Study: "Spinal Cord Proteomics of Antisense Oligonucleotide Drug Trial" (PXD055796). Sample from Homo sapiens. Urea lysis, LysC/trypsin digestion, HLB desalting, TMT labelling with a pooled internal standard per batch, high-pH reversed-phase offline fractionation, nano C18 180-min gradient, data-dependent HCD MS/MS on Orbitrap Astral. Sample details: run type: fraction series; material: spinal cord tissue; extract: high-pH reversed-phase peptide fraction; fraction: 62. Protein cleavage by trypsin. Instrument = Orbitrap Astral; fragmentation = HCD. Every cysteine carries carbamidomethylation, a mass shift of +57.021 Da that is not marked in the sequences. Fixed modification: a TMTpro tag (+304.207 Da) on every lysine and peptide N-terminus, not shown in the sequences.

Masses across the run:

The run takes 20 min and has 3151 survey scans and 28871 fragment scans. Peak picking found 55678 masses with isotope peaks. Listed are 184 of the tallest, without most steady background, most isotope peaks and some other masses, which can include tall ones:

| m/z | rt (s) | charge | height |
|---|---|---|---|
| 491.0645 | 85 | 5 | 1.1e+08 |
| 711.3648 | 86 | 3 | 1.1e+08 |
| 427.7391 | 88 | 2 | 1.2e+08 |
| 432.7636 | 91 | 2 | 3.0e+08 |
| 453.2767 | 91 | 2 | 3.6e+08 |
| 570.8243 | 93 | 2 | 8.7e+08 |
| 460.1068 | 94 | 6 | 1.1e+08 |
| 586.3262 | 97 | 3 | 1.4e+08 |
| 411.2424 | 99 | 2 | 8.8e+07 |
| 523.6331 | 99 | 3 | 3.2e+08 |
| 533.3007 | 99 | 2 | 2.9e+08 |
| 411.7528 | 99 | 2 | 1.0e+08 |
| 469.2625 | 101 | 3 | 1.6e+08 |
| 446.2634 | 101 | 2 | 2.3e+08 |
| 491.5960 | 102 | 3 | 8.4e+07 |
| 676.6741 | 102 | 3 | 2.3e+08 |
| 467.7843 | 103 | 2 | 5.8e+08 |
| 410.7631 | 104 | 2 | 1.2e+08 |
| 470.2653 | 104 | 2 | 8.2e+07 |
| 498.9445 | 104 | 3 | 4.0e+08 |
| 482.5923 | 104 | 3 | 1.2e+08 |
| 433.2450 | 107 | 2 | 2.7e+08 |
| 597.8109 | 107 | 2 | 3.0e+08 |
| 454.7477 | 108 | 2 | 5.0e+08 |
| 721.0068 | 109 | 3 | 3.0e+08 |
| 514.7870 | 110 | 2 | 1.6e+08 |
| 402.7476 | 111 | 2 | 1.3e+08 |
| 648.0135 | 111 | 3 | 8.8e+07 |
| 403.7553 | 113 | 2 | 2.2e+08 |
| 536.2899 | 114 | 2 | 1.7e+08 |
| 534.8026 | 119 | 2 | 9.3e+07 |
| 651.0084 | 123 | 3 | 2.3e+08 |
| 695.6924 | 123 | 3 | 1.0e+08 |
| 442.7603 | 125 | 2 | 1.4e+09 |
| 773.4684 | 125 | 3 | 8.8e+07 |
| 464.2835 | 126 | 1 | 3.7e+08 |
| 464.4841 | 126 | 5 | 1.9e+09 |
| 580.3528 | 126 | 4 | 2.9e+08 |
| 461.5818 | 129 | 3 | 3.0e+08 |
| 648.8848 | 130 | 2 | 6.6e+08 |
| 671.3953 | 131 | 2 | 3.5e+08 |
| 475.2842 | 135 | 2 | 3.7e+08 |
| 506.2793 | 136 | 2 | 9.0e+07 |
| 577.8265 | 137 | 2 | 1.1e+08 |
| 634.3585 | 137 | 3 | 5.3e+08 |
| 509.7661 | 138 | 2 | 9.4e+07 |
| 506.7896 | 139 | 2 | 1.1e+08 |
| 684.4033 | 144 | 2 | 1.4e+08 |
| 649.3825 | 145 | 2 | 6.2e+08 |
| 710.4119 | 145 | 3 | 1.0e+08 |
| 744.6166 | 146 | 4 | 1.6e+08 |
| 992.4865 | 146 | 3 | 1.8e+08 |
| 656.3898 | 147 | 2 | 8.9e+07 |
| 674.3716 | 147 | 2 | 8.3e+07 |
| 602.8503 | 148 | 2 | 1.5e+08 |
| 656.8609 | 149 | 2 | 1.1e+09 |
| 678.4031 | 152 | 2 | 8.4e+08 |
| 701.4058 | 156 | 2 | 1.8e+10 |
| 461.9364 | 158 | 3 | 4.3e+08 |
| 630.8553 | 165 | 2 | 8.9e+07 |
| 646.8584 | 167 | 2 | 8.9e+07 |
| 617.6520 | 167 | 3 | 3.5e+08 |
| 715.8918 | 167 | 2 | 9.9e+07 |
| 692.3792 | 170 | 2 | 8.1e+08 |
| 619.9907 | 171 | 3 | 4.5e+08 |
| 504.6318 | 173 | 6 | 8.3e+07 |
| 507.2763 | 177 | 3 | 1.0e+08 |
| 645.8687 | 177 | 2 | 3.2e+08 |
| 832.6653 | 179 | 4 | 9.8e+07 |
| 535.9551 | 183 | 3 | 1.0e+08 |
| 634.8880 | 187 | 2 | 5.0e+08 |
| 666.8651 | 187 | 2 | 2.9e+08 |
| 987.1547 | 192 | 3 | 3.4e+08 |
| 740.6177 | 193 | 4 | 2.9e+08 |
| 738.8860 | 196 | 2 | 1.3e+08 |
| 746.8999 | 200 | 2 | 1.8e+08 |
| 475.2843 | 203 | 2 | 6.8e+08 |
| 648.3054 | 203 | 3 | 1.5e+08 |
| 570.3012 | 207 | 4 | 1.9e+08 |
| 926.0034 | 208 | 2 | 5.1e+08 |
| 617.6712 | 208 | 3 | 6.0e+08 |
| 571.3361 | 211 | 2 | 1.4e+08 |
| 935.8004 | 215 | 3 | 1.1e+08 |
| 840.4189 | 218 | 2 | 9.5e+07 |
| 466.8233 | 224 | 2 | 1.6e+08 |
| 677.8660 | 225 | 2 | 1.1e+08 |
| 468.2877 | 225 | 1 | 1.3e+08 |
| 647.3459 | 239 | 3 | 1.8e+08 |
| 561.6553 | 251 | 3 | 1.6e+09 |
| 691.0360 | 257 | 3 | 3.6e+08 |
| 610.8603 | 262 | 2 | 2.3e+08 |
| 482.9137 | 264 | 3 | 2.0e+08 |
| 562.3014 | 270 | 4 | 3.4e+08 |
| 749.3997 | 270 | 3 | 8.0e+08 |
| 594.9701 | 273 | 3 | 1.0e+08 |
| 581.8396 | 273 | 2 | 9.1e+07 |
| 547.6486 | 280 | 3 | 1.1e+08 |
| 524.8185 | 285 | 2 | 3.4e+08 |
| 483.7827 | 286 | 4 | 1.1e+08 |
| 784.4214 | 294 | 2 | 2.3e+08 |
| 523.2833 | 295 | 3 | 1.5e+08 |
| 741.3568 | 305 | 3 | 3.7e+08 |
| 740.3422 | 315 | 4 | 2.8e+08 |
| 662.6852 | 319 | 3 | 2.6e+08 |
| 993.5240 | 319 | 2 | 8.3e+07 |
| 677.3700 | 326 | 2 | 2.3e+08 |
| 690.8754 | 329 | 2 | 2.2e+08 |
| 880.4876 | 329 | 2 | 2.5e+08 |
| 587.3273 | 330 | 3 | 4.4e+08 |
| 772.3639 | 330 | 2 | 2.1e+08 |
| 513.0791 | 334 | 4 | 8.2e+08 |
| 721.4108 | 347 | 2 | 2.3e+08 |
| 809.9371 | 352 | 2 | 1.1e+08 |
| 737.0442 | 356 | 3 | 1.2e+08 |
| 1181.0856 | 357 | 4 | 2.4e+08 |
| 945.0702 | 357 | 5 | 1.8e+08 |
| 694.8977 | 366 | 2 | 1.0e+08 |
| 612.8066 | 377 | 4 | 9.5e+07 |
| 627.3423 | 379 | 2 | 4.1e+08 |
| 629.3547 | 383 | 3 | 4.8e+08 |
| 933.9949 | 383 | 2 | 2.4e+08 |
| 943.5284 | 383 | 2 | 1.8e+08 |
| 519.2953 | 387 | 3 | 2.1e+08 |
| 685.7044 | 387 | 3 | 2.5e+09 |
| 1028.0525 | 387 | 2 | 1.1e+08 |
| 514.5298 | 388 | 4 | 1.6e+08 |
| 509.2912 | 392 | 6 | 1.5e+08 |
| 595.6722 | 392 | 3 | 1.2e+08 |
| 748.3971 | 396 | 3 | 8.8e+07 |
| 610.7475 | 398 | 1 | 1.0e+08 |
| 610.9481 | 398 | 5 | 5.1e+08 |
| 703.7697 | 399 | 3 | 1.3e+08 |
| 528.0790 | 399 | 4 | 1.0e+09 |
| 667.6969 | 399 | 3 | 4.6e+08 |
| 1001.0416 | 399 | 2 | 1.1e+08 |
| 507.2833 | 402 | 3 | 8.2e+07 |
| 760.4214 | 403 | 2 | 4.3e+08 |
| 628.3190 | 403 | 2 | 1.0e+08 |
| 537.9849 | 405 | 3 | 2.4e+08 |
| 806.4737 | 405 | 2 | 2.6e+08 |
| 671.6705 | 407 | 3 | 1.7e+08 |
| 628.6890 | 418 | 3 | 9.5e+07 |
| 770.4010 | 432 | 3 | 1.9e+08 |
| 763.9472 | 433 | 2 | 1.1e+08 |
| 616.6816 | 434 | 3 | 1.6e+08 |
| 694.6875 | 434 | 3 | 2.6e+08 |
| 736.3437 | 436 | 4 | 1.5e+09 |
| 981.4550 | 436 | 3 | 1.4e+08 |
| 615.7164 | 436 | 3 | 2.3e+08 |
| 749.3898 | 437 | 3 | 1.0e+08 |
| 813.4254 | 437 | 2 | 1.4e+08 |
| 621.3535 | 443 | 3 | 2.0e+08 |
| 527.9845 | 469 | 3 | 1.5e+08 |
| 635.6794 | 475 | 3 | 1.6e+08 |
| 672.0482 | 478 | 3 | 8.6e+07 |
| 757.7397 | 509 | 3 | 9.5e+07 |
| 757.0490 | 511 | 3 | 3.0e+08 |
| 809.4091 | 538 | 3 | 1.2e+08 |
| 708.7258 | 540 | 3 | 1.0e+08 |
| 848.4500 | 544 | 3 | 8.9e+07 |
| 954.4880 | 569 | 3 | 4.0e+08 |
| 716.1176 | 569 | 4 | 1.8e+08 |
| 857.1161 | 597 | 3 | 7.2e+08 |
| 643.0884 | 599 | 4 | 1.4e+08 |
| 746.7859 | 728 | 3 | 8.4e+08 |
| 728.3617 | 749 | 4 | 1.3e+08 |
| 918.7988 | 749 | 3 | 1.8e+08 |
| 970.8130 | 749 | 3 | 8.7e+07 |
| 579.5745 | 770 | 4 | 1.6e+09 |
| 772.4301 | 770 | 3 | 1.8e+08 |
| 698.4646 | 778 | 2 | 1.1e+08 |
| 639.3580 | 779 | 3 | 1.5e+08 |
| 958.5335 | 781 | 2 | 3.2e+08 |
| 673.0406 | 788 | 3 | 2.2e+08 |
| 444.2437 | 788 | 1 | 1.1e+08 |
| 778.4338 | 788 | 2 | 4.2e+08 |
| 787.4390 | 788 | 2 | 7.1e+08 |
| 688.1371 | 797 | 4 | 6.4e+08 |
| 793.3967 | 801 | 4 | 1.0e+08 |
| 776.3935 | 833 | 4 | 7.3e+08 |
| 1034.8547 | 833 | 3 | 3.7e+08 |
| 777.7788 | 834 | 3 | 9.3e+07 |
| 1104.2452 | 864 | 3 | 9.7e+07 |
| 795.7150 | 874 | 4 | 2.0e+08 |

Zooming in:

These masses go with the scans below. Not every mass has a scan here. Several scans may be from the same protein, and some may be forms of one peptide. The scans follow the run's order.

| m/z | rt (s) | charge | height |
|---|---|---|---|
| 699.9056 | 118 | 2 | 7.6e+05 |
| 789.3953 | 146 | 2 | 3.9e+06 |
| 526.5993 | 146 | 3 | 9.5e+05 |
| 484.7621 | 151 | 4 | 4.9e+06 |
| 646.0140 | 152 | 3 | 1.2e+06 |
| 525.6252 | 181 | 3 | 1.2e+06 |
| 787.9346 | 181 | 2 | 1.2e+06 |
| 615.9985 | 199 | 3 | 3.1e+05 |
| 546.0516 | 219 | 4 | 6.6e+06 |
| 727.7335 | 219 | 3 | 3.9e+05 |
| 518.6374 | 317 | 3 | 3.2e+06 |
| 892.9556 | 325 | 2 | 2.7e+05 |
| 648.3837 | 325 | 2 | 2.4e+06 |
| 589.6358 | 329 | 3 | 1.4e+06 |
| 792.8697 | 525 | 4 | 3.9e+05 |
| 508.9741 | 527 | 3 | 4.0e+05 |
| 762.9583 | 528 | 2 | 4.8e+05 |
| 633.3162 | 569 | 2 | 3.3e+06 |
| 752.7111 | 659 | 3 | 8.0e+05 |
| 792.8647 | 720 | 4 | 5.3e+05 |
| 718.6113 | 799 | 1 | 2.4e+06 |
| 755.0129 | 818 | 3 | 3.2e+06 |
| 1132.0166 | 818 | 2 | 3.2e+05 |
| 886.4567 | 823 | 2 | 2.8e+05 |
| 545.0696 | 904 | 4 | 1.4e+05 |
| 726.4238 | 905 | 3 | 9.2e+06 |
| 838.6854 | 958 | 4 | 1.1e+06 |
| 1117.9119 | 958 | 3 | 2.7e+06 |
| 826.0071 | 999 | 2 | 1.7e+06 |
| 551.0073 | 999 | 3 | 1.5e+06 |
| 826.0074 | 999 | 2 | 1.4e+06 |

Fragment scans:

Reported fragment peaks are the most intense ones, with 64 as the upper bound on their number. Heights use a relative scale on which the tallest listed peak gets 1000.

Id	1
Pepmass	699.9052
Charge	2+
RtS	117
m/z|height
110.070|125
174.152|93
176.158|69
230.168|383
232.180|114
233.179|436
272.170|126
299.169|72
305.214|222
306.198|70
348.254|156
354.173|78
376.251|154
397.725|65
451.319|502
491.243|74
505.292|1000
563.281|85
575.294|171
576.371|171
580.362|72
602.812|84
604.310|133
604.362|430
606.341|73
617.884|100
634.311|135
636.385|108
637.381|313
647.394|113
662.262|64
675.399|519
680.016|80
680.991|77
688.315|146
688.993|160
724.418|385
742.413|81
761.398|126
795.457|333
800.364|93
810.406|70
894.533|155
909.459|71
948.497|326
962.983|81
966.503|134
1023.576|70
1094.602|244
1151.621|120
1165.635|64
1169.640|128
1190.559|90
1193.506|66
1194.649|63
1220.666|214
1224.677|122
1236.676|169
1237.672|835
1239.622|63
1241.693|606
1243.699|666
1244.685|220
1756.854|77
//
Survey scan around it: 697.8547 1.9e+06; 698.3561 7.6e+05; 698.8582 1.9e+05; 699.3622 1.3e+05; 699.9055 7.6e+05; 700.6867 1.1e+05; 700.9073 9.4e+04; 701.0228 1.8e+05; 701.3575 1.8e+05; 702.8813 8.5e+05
Matches:
1) AEVASGEK, very high
Identified fragments:
y1 451.319
y2 580.362
y3 637.381
y4 724.418
y5 795.457
y6 894.533
y7 1023.576
b1 376.251
b2 505.292
b3 604.362
b4 675.399
b7 948.497
a1 348.254
a3 576.371
cleaved tag 305.214

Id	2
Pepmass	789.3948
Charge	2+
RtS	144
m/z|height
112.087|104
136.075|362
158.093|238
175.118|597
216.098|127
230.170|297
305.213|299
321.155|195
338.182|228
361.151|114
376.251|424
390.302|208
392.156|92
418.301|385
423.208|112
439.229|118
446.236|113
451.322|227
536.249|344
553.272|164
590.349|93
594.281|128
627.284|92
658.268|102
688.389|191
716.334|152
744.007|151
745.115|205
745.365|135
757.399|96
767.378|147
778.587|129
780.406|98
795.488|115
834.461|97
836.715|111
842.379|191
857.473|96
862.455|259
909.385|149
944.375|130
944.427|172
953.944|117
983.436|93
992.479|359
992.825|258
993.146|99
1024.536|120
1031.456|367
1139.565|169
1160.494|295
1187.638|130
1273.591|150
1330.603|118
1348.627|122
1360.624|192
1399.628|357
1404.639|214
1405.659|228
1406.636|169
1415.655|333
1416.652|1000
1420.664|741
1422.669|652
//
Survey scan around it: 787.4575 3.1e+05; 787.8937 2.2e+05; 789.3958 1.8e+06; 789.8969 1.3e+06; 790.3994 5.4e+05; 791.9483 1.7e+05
Matches:
1) LESNNYNTYR, very high
Identified fragments:
y1 175.118
y2 338.182
y3 439.229
y4 553.272
y5 716.334
y7 944.427
y8 1031.456
y9 1160.494
b1 418.301
b5 862.455
b7 1139.565
y1-NH3 158.093
y2-NH3 321.155
y4-NH3 536.249
a1 390.302
a5 834.461
int(NNY) 392.156
imm. R-NH3 112.087
imm. Y 136.075
cleaved tag 305.213

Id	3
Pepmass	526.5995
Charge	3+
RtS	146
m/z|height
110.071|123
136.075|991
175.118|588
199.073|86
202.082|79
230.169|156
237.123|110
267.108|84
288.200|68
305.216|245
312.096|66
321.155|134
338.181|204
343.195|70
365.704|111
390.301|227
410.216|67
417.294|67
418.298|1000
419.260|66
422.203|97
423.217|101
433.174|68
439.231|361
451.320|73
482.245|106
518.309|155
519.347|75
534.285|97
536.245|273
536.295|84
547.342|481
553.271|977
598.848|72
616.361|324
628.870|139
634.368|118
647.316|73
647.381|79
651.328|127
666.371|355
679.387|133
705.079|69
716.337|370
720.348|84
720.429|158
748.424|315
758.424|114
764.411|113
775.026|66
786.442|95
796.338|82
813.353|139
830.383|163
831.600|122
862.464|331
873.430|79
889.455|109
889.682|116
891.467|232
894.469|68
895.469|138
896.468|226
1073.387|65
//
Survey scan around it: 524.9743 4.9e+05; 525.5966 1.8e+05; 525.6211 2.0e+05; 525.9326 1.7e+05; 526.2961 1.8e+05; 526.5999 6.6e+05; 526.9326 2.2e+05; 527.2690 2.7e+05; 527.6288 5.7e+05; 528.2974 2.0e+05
Same neutral mass as scan 2, at another charge and at about the same time. Recurring here: that scan's b1, b5, y1, y2, y3, y4 and y5.
Matches:
1) LESNNYNTYR, very high
Identified fragments:
y1 175.118
y2 338.181
y3 439.231
y4 553.271
y5 716.337
y6 830.383
b1 418.298
b2 547.342
b3 634.368
b4 748.424
b5 862.464
y2-NH3 321.155
y3-NH3 422.203
y4-NH3 536.245
y6-NH3 813.353
b3-H2O 616.361
a1 390.301
a2 519.347
int(SN) 202.082
imm. Y 136.075
cleaved tag 305.216

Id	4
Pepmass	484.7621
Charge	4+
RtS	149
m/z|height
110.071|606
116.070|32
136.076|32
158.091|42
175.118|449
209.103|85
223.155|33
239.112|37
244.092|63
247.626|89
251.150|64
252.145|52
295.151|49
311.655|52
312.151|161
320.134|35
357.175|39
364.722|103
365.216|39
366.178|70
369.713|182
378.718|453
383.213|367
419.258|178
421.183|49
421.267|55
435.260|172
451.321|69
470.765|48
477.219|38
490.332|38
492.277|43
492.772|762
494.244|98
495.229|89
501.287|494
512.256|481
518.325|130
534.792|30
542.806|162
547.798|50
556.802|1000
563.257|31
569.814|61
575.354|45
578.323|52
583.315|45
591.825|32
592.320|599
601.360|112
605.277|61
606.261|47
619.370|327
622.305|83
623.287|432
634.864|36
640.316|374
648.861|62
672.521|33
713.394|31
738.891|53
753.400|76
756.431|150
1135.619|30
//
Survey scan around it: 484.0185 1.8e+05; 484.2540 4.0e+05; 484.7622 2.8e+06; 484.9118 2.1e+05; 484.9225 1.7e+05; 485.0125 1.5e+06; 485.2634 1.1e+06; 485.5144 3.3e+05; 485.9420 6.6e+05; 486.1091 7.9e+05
Matches:
1) NVTHIDQALQEAHR, very high
Identified fragments:
y1 175.118
y3 383.213
y4 512.256
y5 640.316
y6 753.400
b1 419.258
b2 518.325
b3 619.370
b4 756.431
b4^2 378.718
b5^2 435.260
b6^2 492.772
b7^2 556.802
b8^2 592.320
b9^2 648.861
y1-NH3 158.091
y2-NH3 295.151
y4-H2O 494.244
y4-NH3 495.229
y4-H2O^2 247.626
y5-H2O 622.305
y5-NH3 623.287
y5-H2O^2 311.655
b3-H2O 601.360
b4-H2O^2 369.713
b7-H2O^2 547.798
b8-H2O^2 583.315
a2 490.332
int(AH) 209.103
int(HI-CO) 223.155
int(TH) 239.112
int(DQ) 244.092
int(HI) 251.150
int(IDQ) 357.175
int(HID) 366.178
imm. H 110.071

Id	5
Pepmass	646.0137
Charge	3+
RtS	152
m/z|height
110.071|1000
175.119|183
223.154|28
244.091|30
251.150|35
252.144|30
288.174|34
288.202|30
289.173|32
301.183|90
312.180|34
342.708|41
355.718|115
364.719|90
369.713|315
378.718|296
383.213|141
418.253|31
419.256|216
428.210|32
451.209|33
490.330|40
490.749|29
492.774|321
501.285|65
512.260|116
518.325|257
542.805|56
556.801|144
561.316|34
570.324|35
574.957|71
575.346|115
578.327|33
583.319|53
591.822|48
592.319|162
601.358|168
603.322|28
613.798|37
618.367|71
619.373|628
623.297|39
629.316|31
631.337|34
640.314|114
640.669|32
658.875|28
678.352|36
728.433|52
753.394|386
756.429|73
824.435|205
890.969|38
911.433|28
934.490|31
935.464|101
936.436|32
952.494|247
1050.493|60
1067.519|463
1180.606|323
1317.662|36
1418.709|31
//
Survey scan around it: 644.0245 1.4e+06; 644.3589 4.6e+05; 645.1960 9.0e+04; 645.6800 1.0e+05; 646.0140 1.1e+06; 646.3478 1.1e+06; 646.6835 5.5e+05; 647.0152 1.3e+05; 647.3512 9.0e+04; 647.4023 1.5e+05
The same neutral mass as scan 4, at another charge and at about the same time. Shared peaks include scan 4's b6^2, b7^2, b8^2, y1, y3, y4, y5 and y6.
Matches:
1) NVTHIDQALQEAHR, very high
Identified fragments:
y1 175.119
y2 312.180
y3 383.213
y4 512.260
y5 640.314
y6 753.394
y7 824.435
y8 952.494
y9 1067.519
y10 1180.606
y11 1317.662
y12 1418.709
b1 419.256
b2 518.325
b3 619.373
b4 756.429
b4^2 378.718
b6^2 492.774
b7^2 556.801
b8^2 592.319
y8-H2O 934.490
y8-NH3 935.464
y9-NH3 1050.493
b3-H2O 601.358
b4-H2O^2 369.713
b8-H2O^2 583.319
a2 490.330
a4 728.433
int(HI-CO) 223.154
int(DQ) 244.091
int(HI) 251.150
int(IDQA) 428.210
imm. H 110.071

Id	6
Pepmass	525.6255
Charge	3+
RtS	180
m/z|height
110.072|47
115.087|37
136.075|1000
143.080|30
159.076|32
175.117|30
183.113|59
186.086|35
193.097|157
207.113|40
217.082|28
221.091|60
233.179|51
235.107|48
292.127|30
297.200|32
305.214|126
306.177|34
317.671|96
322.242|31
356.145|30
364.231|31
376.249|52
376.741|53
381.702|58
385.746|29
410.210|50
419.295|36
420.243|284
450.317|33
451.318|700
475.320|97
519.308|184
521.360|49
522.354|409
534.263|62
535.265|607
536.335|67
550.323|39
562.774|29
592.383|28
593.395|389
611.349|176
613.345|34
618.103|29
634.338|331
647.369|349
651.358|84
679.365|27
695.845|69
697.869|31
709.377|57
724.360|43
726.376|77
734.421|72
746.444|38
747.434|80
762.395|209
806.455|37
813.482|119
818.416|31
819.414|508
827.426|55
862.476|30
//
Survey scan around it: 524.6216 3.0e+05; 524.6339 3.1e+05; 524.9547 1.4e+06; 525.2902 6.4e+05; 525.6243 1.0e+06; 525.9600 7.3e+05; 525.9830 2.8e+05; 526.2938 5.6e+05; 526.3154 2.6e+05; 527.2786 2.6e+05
Matches:
1) DDVQGYAAK, very high
Identified fragments:
y1 451.318
y2 522.354
y3 593.395
y3^2 297.200
y5 813.482
b1 420.243
b2 535.265
b3 634.338
b4 762.395
b5 819.414
int(AA-CO) 115.087
int(AA) 143.080
int(QG) 186.086
int(GY-CO) 193.097
int(YA-CO) 207.113
int(GY) 221.091
int(YA) 235.107
int(GYA) 292.127
imm. Y 136.075
cleaved tag 305.214

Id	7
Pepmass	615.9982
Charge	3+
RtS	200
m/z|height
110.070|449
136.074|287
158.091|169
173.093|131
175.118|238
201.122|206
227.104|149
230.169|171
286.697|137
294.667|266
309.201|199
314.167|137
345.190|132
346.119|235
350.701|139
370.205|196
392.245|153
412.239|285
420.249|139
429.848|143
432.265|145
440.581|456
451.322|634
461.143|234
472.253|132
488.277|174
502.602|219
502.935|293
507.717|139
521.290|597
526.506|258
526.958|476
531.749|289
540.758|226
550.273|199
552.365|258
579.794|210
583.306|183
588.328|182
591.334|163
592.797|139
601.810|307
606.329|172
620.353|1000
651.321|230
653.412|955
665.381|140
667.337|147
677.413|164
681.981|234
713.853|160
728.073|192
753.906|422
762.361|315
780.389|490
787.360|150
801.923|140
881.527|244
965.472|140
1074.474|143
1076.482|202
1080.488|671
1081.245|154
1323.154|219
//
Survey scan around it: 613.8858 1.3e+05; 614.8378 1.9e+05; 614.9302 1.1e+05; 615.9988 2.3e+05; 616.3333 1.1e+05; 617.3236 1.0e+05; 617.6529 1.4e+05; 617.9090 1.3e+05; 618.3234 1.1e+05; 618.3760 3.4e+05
Matches:
1) SEVCGQDITTK, very high
Identified fragments:
y1 451.322
y2 552.365
y3 653.412
y5 881.527
b1 392.245
b2 521.290
b3 620.353
b4 780.389
b6 965.472
b7 1080.488
y5-H2O^2 432.265
int(CGQ) 346.119
int(CGQD) 461.143

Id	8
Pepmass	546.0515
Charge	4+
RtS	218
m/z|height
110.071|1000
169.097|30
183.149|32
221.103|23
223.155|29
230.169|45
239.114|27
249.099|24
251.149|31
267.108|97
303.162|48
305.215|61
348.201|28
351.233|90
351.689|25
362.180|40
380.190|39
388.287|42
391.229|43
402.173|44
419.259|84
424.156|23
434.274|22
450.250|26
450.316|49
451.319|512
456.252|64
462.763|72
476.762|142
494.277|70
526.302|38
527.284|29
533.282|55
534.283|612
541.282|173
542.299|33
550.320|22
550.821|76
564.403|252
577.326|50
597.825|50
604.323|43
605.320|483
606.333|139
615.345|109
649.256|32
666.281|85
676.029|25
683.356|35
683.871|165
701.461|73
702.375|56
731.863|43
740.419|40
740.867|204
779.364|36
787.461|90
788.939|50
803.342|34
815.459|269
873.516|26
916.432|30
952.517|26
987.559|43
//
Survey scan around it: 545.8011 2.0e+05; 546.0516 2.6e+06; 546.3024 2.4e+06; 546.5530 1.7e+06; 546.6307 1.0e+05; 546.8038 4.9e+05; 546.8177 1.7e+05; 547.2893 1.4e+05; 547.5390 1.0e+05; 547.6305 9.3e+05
Matches:
1) NDAPLHEINGDHLK, very high
Identified fragments:
y1 451.319
y2 564.403
y3 701.461
y3^2 351.233
y5 873.516
y6 987.559
y6^2 494.277
y7^2 550.821
y8^2 615.345
y9^2 683.871
y9^3 456.252
y10^2 740.419
y11^2 788.939
y11^3 526.302
b1 419.259
b2 534.283
b3 605.320
b4 702.375
b5 815.459
b6 952.517
b6^2 476.762
b7^2 541.282
b8^2 597.825
b10^2 683.356
b11^2 740.867
y8-H2O^2 606.333
b11-H2O^2 731.863
a3 577.326
a5 787.461
int(AP) 169.097
int(LH-CO) 223.155
int(HE-CO) 239.114
int(HE-H2O) 249.099
int(LH) 251.149
int(HE) 267.108
int(PLH) 348.201
int(LHE-H2O) 362.180
int(LHE) 380.190
int(NGDH) 424.156
imm. H 110.071
cleaved tag 305.215

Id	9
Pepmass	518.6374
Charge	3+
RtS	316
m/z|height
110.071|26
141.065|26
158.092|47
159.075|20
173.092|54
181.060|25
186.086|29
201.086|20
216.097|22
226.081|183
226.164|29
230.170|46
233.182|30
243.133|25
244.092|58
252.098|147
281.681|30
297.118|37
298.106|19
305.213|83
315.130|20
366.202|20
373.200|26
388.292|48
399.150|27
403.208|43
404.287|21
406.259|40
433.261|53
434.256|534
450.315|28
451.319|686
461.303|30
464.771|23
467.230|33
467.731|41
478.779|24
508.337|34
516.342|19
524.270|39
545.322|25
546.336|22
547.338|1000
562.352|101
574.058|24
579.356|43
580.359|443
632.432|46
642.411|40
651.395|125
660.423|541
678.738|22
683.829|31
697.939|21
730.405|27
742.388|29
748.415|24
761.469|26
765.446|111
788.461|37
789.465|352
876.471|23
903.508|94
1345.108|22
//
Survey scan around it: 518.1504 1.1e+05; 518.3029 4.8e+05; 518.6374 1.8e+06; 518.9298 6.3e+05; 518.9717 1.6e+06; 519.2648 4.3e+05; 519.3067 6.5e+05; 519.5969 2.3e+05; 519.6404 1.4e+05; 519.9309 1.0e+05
Matches:
1) ELLENAEK, moderate
2) EIIENAEK, very low
Identified fragments (first sequence):
y1 451.319
y1^2 226.164
y2 580.359
y3 651.395
y4 765.446
b1 434.256
b2 547.338
b3 660.423
b4 789.465
b5 903.508
y2-H2O 562.352
y2-H2O^2 281.681
y4-NH3 748.415
y5-H2O 876.471
b3-H2O 642.411
a1 406.259
a3 632.432
a4 761.469
int(NA-CO) 158.092
int(AE-CO) 173.092
int(NA) 186.086
int(AE) 201.086
int(EN-CO) 216.097
int(EN-H2O) 226.081
int(LE) 243.133
int(EN) 244.092
int(ENA-H2O) 297.118
int(ENA) 315.130
cleaved tag 305.213

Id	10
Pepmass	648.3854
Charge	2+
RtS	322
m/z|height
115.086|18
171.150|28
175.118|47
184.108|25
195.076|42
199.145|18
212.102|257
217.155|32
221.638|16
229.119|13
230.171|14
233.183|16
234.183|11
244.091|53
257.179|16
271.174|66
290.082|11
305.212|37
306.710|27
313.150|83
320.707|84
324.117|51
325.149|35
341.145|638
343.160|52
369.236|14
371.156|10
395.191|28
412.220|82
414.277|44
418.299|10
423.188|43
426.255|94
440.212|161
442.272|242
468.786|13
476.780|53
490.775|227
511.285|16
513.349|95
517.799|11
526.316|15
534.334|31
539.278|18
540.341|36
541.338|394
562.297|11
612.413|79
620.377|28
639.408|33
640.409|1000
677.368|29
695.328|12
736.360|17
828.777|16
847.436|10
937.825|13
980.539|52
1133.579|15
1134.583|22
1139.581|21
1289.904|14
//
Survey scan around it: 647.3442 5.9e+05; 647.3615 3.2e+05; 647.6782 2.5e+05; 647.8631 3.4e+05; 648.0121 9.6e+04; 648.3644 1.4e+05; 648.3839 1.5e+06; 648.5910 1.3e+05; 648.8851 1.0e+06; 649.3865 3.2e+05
Matches:
1) HVVPNEVVV, very high
Identified fragments:
y2 217.155
b1 442.272
b2 541.338
b3 640.409
b4^2 369.236
b5^2 426.255
b6 980.539
b6^2 490.775
y2-H2O 199.145
a1 414.277
a2 513.349
a3 612.413
int(PN-CO) 184.108
int(PN) 212.102
int(EV) 229.119
int(NE) 244.091
int(NEV-H2O) 325.149
int(PNE) 341.145
int(NEV) 343.160
int(VPNE) 440.212
int(PNEVV) 539.278
cleaved tag 305.212

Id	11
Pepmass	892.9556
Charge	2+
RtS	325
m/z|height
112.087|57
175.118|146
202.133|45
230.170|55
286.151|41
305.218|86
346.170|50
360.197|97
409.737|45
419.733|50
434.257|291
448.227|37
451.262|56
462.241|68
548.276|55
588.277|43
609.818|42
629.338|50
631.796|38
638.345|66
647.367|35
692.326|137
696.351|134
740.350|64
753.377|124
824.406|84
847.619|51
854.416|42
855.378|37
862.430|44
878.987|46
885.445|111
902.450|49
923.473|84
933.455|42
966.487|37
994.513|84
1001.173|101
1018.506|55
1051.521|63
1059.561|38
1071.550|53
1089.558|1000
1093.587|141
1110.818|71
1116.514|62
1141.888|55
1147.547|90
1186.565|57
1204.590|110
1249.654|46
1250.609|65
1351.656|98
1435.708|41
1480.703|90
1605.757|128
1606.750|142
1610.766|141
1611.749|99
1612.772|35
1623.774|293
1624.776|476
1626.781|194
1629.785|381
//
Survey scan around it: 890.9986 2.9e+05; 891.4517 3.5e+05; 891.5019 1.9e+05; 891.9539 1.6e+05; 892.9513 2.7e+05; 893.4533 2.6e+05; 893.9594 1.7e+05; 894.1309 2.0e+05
Matches:
1) EFDGIGAVSGGGATSR, very high
Identified fragments:
y1 175.118
y6 548.276
y8 692.326
y10 862.430
y13 1089.558
y14 1204.590
b1 434.257
b3 696.351
b4 753.377
b6 923.473
b7 994.513
b8 1093.587
b12 1351.656
b15 1610.766
y3-NH3 346.170
y7-NH3 588.277
y13-H2O 1071.550
y14-H2O 1186.565
imm. R-NH3 112.087

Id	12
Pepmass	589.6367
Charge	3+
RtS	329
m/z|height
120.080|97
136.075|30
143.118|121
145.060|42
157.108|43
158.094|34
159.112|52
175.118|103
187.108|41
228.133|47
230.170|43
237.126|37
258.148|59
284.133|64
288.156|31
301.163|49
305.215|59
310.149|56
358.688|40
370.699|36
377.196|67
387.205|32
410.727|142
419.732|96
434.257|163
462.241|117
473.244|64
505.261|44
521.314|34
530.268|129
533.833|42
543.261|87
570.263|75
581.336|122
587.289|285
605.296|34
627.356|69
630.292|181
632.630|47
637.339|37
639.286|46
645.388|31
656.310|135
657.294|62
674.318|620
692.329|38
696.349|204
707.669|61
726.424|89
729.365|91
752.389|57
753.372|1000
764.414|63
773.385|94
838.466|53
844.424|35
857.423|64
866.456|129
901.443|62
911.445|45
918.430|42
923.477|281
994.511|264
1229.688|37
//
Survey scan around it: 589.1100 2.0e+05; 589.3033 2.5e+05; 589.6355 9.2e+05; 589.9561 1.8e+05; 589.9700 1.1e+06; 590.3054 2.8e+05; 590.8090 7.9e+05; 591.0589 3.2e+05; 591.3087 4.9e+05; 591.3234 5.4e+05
Matches: unassigned

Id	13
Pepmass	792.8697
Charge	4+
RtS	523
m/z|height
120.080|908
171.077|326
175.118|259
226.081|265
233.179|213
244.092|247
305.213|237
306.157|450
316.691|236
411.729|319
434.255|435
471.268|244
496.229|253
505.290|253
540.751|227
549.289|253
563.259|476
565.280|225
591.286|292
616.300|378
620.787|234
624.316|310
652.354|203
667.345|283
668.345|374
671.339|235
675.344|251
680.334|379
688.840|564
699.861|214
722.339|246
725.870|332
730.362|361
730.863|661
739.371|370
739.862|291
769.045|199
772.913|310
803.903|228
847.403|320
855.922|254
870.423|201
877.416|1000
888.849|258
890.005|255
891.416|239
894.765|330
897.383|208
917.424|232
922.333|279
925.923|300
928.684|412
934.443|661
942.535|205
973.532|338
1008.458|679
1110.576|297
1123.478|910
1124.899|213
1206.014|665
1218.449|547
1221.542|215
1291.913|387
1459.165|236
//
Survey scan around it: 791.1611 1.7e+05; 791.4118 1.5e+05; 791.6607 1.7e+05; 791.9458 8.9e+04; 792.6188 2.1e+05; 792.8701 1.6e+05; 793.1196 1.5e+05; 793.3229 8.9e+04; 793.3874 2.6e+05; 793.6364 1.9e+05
Matches:
1) EAQNTCAM[Oxidation]LTTFNEIDMSNIQEMR picked at isotope +1, moderate
2) EAQN[Deamidated]TCAM[Oxidation]LTTFNEIDMSNIQEMR, very low
Identified fragments (first sequence):
y1 175.118
y2 306.157
y4 563.259
y7 877.416
y9 1123.478
b1 434.255
b2 505.290
b6 1008.458
b4-NH3 730.362
imm. F 120.080
cleaved tag 305.213

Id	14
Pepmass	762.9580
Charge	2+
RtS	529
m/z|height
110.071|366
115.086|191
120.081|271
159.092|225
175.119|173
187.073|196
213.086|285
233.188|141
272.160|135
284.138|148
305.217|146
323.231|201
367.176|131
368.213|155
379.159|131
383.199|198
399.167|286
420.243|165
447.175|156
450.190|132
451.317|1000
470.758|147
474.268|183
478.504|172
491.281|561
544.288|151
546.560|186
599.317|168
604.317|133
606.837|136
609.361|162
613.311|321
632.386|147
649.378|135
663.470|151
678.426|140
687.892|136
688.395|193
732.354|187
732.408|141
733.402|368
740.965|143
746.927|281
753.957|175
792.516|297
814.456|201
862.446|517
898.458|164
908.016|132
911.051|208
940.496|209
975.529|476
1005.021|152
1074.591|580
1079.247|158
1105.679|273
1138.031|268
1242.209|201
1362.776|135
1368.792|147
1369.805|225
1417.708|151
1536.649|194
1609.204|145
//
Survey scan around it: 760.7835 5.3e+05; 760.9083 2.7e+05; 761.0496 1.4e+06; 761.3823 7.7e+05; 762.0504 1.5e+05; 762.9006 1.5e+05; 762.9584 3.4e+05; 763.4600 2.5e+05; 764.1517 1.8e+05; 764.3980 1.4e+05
Matches:
1) DAIEELVK, very high
Identified fragments:
y1 451.317
y3 663.470
y4 792.516
y7 1105.679
b1 420.243
b2 491.281
b4 733.402
b5 862.446
b6 975.529
b7 1074.591
precursor-H2O^2 753.957

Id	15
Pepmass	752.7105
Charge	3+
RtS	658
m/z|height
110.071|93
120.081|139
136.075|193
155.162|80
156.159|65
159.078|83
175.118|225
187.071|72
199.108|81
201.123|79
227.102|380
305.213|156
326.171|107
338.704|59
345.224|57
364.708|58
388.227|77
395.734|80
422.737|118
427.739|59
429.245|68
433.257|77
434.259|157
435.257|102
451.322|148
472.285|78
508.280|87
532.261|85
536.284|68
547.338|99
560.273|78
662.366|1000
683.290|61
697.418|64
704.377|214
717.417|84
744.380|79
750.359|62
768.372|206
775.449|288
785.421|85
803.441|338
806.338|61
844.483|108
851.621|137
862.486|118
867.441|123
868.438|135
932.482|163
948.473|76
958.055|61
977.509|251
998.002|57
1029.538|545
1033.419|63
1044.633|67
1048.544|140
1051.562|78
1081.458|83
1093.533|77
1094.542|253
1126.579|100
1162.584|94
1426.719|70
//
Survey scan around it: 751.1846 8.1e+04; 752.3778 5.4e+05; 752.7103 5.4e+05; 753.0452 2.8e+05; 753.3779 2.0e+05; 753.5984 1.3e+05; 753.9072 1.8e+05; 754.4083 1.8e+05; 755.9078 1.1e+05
Matches:
1) ELDLSDANPEVTMTM[Oxidation]LR picked at isotope +1, high
Identified fragments:
y1 175.118
y4 536.284
y6 768.372
y7 867.441
y9 1093.533
b1 434.259
b2 547.338
b3 662.366
b4 775.449
b5 862.486
b6 977.509
b7 1048.544
b8 1162.584
y4-CH4SO 472.285
y6-CH4SO 704.377
y6-H2O 750.359
y7-CH4SO 803.441
y8-CH4SO 932.482
y9-CH4SO 1029.538
int(PEV) 326.171
cleaved tag 305.213
y7 13C 868.438
y9 13C 1094.542

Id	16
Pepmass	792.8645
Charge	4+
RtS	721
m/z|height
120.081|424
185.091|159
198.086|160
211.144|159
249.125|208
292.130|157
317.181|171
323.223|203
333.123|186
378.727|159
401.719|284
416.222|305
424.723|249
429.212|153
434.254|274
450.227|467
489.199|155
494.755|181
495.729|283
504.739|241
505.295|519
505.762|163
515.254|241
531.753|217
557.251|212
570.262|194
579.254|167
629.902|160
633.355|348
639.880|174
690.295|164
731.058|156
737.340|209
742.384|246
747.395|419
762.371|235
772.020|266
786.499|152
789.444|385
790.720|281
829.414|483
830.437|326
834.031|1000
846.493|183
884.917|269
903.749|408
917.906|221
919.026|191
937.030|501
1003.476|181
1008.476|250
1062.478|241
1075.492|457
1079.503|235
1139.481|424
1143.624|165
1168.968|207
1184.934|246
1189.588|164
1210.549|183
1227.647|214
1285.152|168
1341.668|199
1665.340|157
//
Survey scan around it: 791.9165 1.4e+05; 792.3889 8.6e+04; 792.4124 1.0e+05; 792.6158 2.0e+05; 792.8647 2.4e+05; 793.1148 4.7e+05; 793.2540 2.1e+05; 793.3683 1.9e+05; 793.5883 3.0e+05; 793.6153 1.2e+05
Matches:
1) EAQNTCAMLTTFNEIDMSNIQEM[Oxidation]R picked at isotope +1, high
Identified fragments:
y4 579.254
y9 1139.481
b1 434.254
b2 505.295
b3 633.355
b4 747.395
b6 1008.476
b7 1079.503
b8 1210.549
y4-CH4SO 515.254
y6-CH4SO 742.384
y7-CH4SO 829.414
b5-H2O 830.437
b7-NH3 1062.478
int(TCA) 333.123
int(EIDM) 489.199
imm. F 120.081

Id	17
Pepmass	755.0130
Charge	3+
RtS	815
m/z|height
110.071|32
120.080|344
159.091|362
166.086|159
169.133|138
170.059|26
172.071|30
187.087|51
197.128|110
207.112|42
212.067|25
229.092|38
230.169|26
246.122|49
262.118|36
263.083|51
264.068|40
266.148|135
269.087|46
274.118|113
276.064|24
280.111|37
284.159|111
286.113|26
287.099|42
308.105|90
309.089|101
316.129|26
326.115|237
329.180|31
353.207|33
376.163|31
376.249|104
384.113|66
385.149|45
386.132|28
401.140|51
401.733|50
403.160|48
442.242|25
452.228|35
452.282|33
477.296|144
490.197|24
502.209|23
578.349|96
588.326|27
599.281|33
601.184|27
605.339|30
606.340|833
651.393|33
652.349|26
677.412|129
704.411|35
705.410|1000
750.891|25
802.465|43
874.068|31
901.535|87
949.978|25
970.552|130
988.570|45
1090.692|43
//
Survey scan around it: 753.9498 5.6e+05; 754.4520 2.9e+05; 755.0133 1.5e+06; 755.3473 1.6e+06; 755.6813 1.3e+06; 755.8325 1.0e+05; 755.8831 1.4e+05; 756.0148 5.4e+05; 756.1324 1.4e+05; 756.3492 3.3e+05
Matches:
1) ATEVPVSWESFNNGDCF, very high
Identified fragments:
y1 166.086
y2 326.115
b1 376.249
b2 477.296
b3 606.340
b4 705.410
b5 802.465
b6 901.535
b7 988.570
y2-H2O 308.105
b3-H2O 588.326
b7-H2O 970.552
a3 578.349
a4 677.412
int(VP-CO) 169.133
int(NG) 172.071
int(VP) 197.128
int(NN) 229.092
int(SW-CO) 246.122
int(FN) 262.118
int(PVS-H2O) 266.148
int(SW) 274.118
int(DC) 276.064
int(PVS) 284.159
int(NNG) 286.113
int(NGD) 287.099
int(WE) 316.129
int(FNN) 376.163
int(SWE-H2O) 385.149
int(NNGD) 401.140
int(SWE) 403.160
int(PVSWE) 599.281
imm. F 120.080
imm. W 159.091

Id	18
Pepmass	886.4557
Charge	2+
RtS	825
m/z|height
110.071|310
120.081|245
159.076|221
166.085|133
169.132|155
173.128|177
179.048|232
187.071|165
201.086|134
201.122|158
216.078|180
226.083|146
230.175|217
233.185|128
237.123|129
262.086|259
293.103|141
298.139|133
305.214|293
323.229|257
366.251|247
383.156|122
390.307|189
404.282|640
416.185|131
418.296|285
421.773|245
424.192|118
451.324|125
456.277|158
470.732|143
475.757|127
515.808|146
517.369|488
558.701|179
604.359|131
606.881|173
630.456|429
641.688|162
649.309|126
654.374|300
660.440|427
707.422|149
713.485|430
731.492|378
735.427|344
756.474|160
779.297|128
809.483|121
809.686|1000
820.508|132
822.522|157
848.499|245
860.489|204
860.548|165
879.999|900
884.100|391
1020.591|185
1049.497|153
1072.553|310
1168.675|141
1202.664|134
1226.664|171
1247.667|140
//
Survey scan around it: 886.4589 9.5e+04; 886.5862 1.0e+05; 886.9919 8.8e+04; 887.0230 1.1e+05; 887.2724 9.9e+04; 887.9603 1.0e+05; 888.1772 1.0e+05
Matches:
1) VLLTECTVDAEAF, very high
Identified fragments:
y1 166.085
y2 237.123
b1 404.282
b2 517.369
b3 630.456
b4 731.492
b5 860.548
b6 1020.591
b4-H2O 713.485
b8-H2O 1202.664
imm. F 120.081
cleaved tag 305.214

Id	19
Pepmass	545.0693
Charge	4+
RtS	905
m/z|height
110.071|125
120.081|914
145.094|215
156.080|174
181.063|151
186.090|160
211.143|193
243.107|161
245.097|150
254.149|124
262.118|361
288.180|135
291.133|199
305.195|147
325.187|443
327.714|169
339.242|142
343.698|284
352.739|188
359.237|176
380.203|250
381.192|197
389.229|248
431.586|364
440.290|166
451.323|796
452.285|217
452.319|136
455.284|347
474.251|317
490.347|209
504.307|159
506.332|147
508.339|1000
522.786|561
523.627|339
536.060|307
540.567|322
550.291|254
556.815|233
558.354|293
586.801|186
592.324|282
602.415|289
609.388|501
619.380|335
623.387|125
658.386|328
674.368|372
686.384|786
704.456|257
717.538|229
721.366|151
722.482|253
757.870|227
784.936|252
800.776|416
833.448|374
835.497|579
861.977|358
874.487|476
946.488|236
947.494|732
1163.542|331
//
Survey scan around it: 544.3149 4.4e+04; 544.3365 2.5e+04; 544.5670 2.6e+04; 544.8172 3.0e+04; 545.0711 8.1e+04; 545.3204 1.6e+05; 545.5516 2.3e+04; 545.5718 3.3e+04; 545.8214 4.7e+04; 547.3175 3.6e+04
Matches:
1) FYAFNPLAGGLLTGK, very high
Identified fragments:
y1 451.323
y2 508.339
y3 609.388
y3^2 305.195
y4 722.482
b1 452.285
b3 686.384
b4 833.448
b5 947.494
y4-H2O 704.456
y4-H2O^2 352.739
y9-H2O^2 558.354
a3 658.386
precursor-H2O^4 540.567
int(NPL) 325.187
imm. F 120.081

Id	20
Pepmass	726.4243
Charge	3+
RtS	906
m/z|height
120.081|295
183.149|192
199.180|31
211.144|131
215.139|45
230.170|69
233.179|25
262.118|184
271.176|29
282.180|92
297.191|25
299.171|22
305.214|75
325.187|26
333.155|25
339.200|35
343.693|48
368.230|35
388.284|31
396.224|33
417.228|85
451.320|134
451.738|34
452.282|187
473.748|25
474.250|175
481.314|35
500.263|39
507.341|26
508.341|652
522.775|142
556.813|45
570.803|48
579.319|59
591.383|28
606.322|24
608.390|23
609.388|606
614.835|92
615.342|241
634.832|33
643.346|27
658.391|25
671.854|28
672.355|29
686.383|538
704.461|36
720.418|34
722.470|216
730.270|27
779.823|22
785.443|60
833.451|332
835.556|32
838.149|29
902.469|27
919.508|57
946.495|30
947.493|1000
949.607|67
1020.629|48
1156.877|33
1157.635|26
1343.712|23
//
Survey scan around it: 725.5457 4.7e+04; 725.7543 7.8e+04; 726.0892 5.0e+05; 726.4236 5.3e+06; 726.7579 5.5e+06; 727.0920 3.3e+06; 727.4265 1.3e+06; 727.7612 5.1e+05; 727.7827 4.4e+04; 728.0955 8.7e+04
Same neutral mass as scan 19, in a different charge state and at about the same time. Shared peaks include scan 19's b1, b3, b4, b5, y1, y2, y3 and y4.
Matches:
1) FYAFNPLAGGLLTGK, very high
Identified fragments:
y1 451.320
y2 508.341
y3 609.388
y4 722.470
y5 835.556
y7 949.607
y8 1020.629
b1 452.282
b2 615.342
b3 686.383
b4 833.451
b5 947.493
b7 1157.635
y3-H2O 591.383
y4-H2O 704.461
a3 658.391
precursor-H2O^3 720.418
int(PL-CO) 183.149
int(PL) 211.144
int(LT) 215.139
int(FN) 262.118
int(PLA) 282.180
int(LAGG) 299.171
int(NPL) 325.187
int(AFN) 333.155
int(PLAG) 339.200
int(NPLA) 396.224
imm. F 120.081
cleaved tag 305.214

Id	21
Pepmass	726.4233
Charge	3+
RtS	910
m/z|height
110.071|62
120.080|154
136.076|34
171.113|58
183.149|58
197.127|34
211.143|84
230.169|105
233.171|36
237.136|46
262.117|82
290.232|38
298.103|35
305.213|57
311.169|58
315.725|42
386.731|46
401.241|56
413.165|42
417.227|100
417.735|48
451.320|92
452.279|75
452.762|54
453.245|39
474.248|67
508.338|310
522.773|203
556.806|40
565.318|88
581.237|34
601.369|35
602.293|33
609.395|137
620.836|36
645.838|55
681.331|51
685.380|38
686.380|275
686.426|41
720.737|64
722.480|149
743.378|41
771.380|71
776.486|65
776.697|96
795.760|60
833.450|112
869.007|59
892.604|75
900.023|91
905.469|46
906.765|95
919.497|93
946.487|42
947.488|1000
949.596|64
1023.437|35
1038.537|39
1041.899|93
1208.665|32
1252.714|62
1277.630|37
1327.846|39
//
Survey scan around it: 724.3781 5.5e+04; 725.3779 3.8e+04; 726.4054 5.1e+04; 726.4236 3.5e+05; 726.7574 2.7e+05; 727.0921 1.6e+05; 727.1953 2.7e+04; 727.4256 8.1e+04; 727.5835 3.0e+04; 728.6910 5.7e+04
The same neutral mass as scan 19, in a different charge state and at about the same time. The peaks in common include scan 19's b1, b3, b4, b5, y1, y2, y3 and y4.
Matches:
1) FYAFNPLAGGLLTGK, very high
Identified fragments:
y1 451.320
y2 508.338
y3 609.395
y4 722.480
y7 949.596
b1 452.279
b3 686.380
b4 833.450
b5 947.488
a5 919.497
precursor-NH3^3 720.737
int(GL) 171.113
int(PL-CO) 183.149
int(PL) 211.143
int(FN) 262.117
imm. F 120.080
imm. Y 136.076
cleaved tag 305.213

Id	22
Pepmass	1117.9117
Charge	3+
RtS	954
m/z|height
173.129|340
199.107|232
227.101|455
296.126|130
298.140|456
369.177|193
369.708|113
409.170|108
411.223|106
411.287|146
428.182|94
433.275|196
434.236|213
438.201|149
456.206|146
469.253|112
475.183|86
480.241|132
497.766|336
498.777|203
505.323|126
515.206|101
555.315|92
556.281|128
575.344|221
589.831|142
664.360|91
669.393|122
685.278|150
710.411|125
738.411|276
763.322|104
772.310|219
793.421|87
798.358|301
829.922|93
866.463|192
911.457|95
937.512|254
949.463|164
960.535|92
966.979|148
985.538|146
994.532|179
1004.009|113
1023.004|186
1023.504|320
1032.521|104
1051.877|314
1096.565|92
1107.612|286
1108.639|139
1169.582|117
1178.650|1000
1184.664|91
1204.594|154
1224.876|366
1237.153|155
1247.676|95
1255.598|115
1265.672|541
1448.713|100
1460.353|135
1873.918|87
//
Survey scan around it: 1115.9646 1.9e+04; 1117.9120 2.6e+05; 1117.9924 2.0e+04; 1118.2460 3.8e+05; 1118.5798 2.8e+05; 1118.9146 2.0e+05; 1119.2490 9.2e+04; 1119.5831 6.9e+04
Matches:
1) QAAYQAGLASPENSEQLIIALEPEAASIY, high
Identified fragments:
b1 433.275
b3 575.344
b4 738.411
b5 866.463
b6 937.512
b7 994.532
b8 1107.612
b9 1178.650
b10 1265.672
b10-H2O 1247.676
a4 710.411
int(PEA) 298.140
int(PEAA) 369.177
int(ALEP) 411.223
int(PEAAS) 456.206
int(PENSEQ) 685.278

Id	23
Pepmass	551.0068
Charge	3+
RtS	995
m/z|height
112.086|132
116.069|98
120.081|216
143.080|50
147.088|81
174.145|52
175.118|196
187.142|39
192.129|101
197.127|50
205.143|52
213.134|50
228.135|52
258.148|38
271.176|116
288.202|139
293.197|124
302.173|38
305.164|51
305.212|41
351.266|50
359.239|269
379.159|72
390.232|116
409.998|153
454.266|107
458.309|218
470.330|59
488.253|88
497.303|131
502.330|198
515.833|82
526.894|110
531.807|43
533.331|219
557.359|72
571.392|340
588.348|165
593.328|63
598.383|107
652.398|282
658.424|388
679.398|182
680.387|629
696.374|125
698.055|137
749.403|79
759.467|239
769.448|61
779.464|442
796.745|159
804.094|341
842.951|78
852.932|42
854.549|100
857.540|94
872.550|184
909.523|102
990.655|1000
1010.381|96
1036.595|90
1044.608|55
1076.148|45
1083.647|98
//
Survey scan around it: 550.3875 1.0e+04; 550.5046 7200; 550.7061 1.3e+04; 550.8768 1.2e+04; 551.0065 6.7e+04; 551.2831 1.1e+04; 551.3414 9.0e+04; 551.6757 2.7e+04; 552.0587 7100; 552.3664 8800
Matches:
1) LDFVLTSLVALR, very high
Identified fragments:
y1 175.118
y2 288.202
y3 359.239
y4 458.309
y5 571.392
y6 658.424
y7 759.467
y8 872.550
b2 533.331
b3 680.387
b4 779.464
y2-NH3 271.176
y8-H2O 854.549
a3 652.398
imm. R-NH3 112.086
imm. F 120.081
cleaved tag 305.212

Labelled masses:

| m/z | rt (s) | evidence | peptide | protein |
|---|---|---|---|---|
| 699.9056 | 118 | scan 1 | AEVASGEK | YWHAH |
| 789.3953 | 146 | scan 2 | LESNNYNTYR | FGF2 |
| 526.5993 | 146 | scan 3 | LESNNYNTYR | FGF2 |
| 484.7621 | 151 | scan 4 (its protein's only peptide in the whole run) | NVTHIDQALQEAHR | COQ5 (rests on one peptide) |
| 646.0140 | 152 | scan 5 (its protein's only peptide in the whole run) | NVTHIDQALQEAHR | COQ5 (rests on one peptide) |
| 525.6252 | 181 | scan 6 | DDVQGYAAK | AP2A1 (or a close relative) |
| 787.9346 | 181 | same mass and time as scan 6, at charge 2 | DDVQGYAAK | AP2A1 (or a close relative) |
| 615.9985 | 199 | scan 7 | SEVCGQDITTK | PPP2R1A |
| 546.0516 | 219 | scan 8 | NDAPLHEINGDHLK | GPC4 |
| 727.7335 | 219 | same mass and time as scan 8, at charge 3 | NDAPLHEINGDHLK | GPC4 |
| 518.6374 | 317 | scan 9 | ELLENAEK (I or L uncertain) | GPC4 (or a close relative) |
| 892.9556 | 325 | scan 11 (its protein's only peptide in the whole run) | EFDGIGAVSGGGATSR | GALC (rests on one peptide) |
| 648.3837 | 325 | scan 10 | HVVPNEVVV | GSN |
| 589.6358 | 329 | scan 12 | no label | - |
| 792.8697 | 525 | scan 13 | EAQNTCAM[Oxidation]LTTFNEIDMSNIQEMR picked at isotope +1 (uncertain) | DLST, if the peptide is right |
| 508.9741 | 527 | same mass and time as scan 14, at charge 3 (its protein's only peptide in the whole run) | DAIEELVK | MRE11 (rests on one peptide) |
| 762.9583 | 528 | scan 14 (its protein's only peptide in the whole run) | DAIEELVK | MRE11 (rests on one peptide) |
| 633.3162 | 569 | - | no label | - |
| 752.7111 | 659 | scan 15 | ELDLSDANPEVTMTM[Oxidation]LR picked at isotope +1 | ANKFY1 |
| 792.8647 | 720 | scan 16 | EAQNTCAMLTTFNEIDMSNIQEM[Oxidation]R picked at isotope +1 | DLST |
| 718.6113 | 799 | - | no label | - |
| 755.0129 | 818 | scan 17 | ATEVPVSWESFNNGDCF | GSN |
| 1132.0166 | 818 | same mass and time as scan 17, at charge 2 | ATEVPVSWESFNNGDCF | GSN |
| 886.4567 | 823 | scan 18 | VLLTECTVDAEAF | ANKFY1 |
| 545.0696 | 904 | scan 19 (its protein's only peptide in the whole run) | FYAFNPLAGGLLTGK | AKR7A3 (rests on one peptide) |
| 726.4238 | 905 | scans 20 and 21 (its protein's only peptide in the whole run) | FYAFNPLAGGLLTGK | AKR7A3 (rests on one peptide) |
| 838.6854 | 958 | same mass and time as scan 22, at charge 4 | QAAYQAGLASPENSEQLIIALEPEAASIY | HSPA12A |
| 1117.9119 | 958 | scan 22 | QAAYQAGLASPENSEQLIIALEPEAASIY | HSPA12A |
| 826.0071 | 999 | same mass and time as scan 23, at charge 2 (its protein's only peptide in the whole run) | LDFVLTSLVALR | RMDN3 (rests on one peptide) |
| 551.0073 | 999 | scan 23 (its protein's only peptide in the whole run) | LDFVLTSLVALR | RMDN3 (rests on one peptide) |
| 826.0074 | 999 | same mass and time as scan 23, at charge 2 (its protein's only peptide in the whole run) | LDFVLTSLVALR | RMDN3 (rests on one peptide) |

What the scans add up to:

- Scans 8 and 9: 2 peptides of Glypican-4 (GPC4, O75487). These scans cover residues 45-58 and 111-118 of its 556 residues. 1 of the peptides could also come from a close relative.
- Scans 10 and 17: 2 peptides of Gelsolin (GSN, P06396). These scans cover residues 178-186 and 200-216 of its 782 residues.
- Scans 15 and 18: 2 peptides of Rabankyrin-5 (ANKFY1, Q9P2R3). These scans cover residues 103-119 and 990-1002 of its 1169 residues.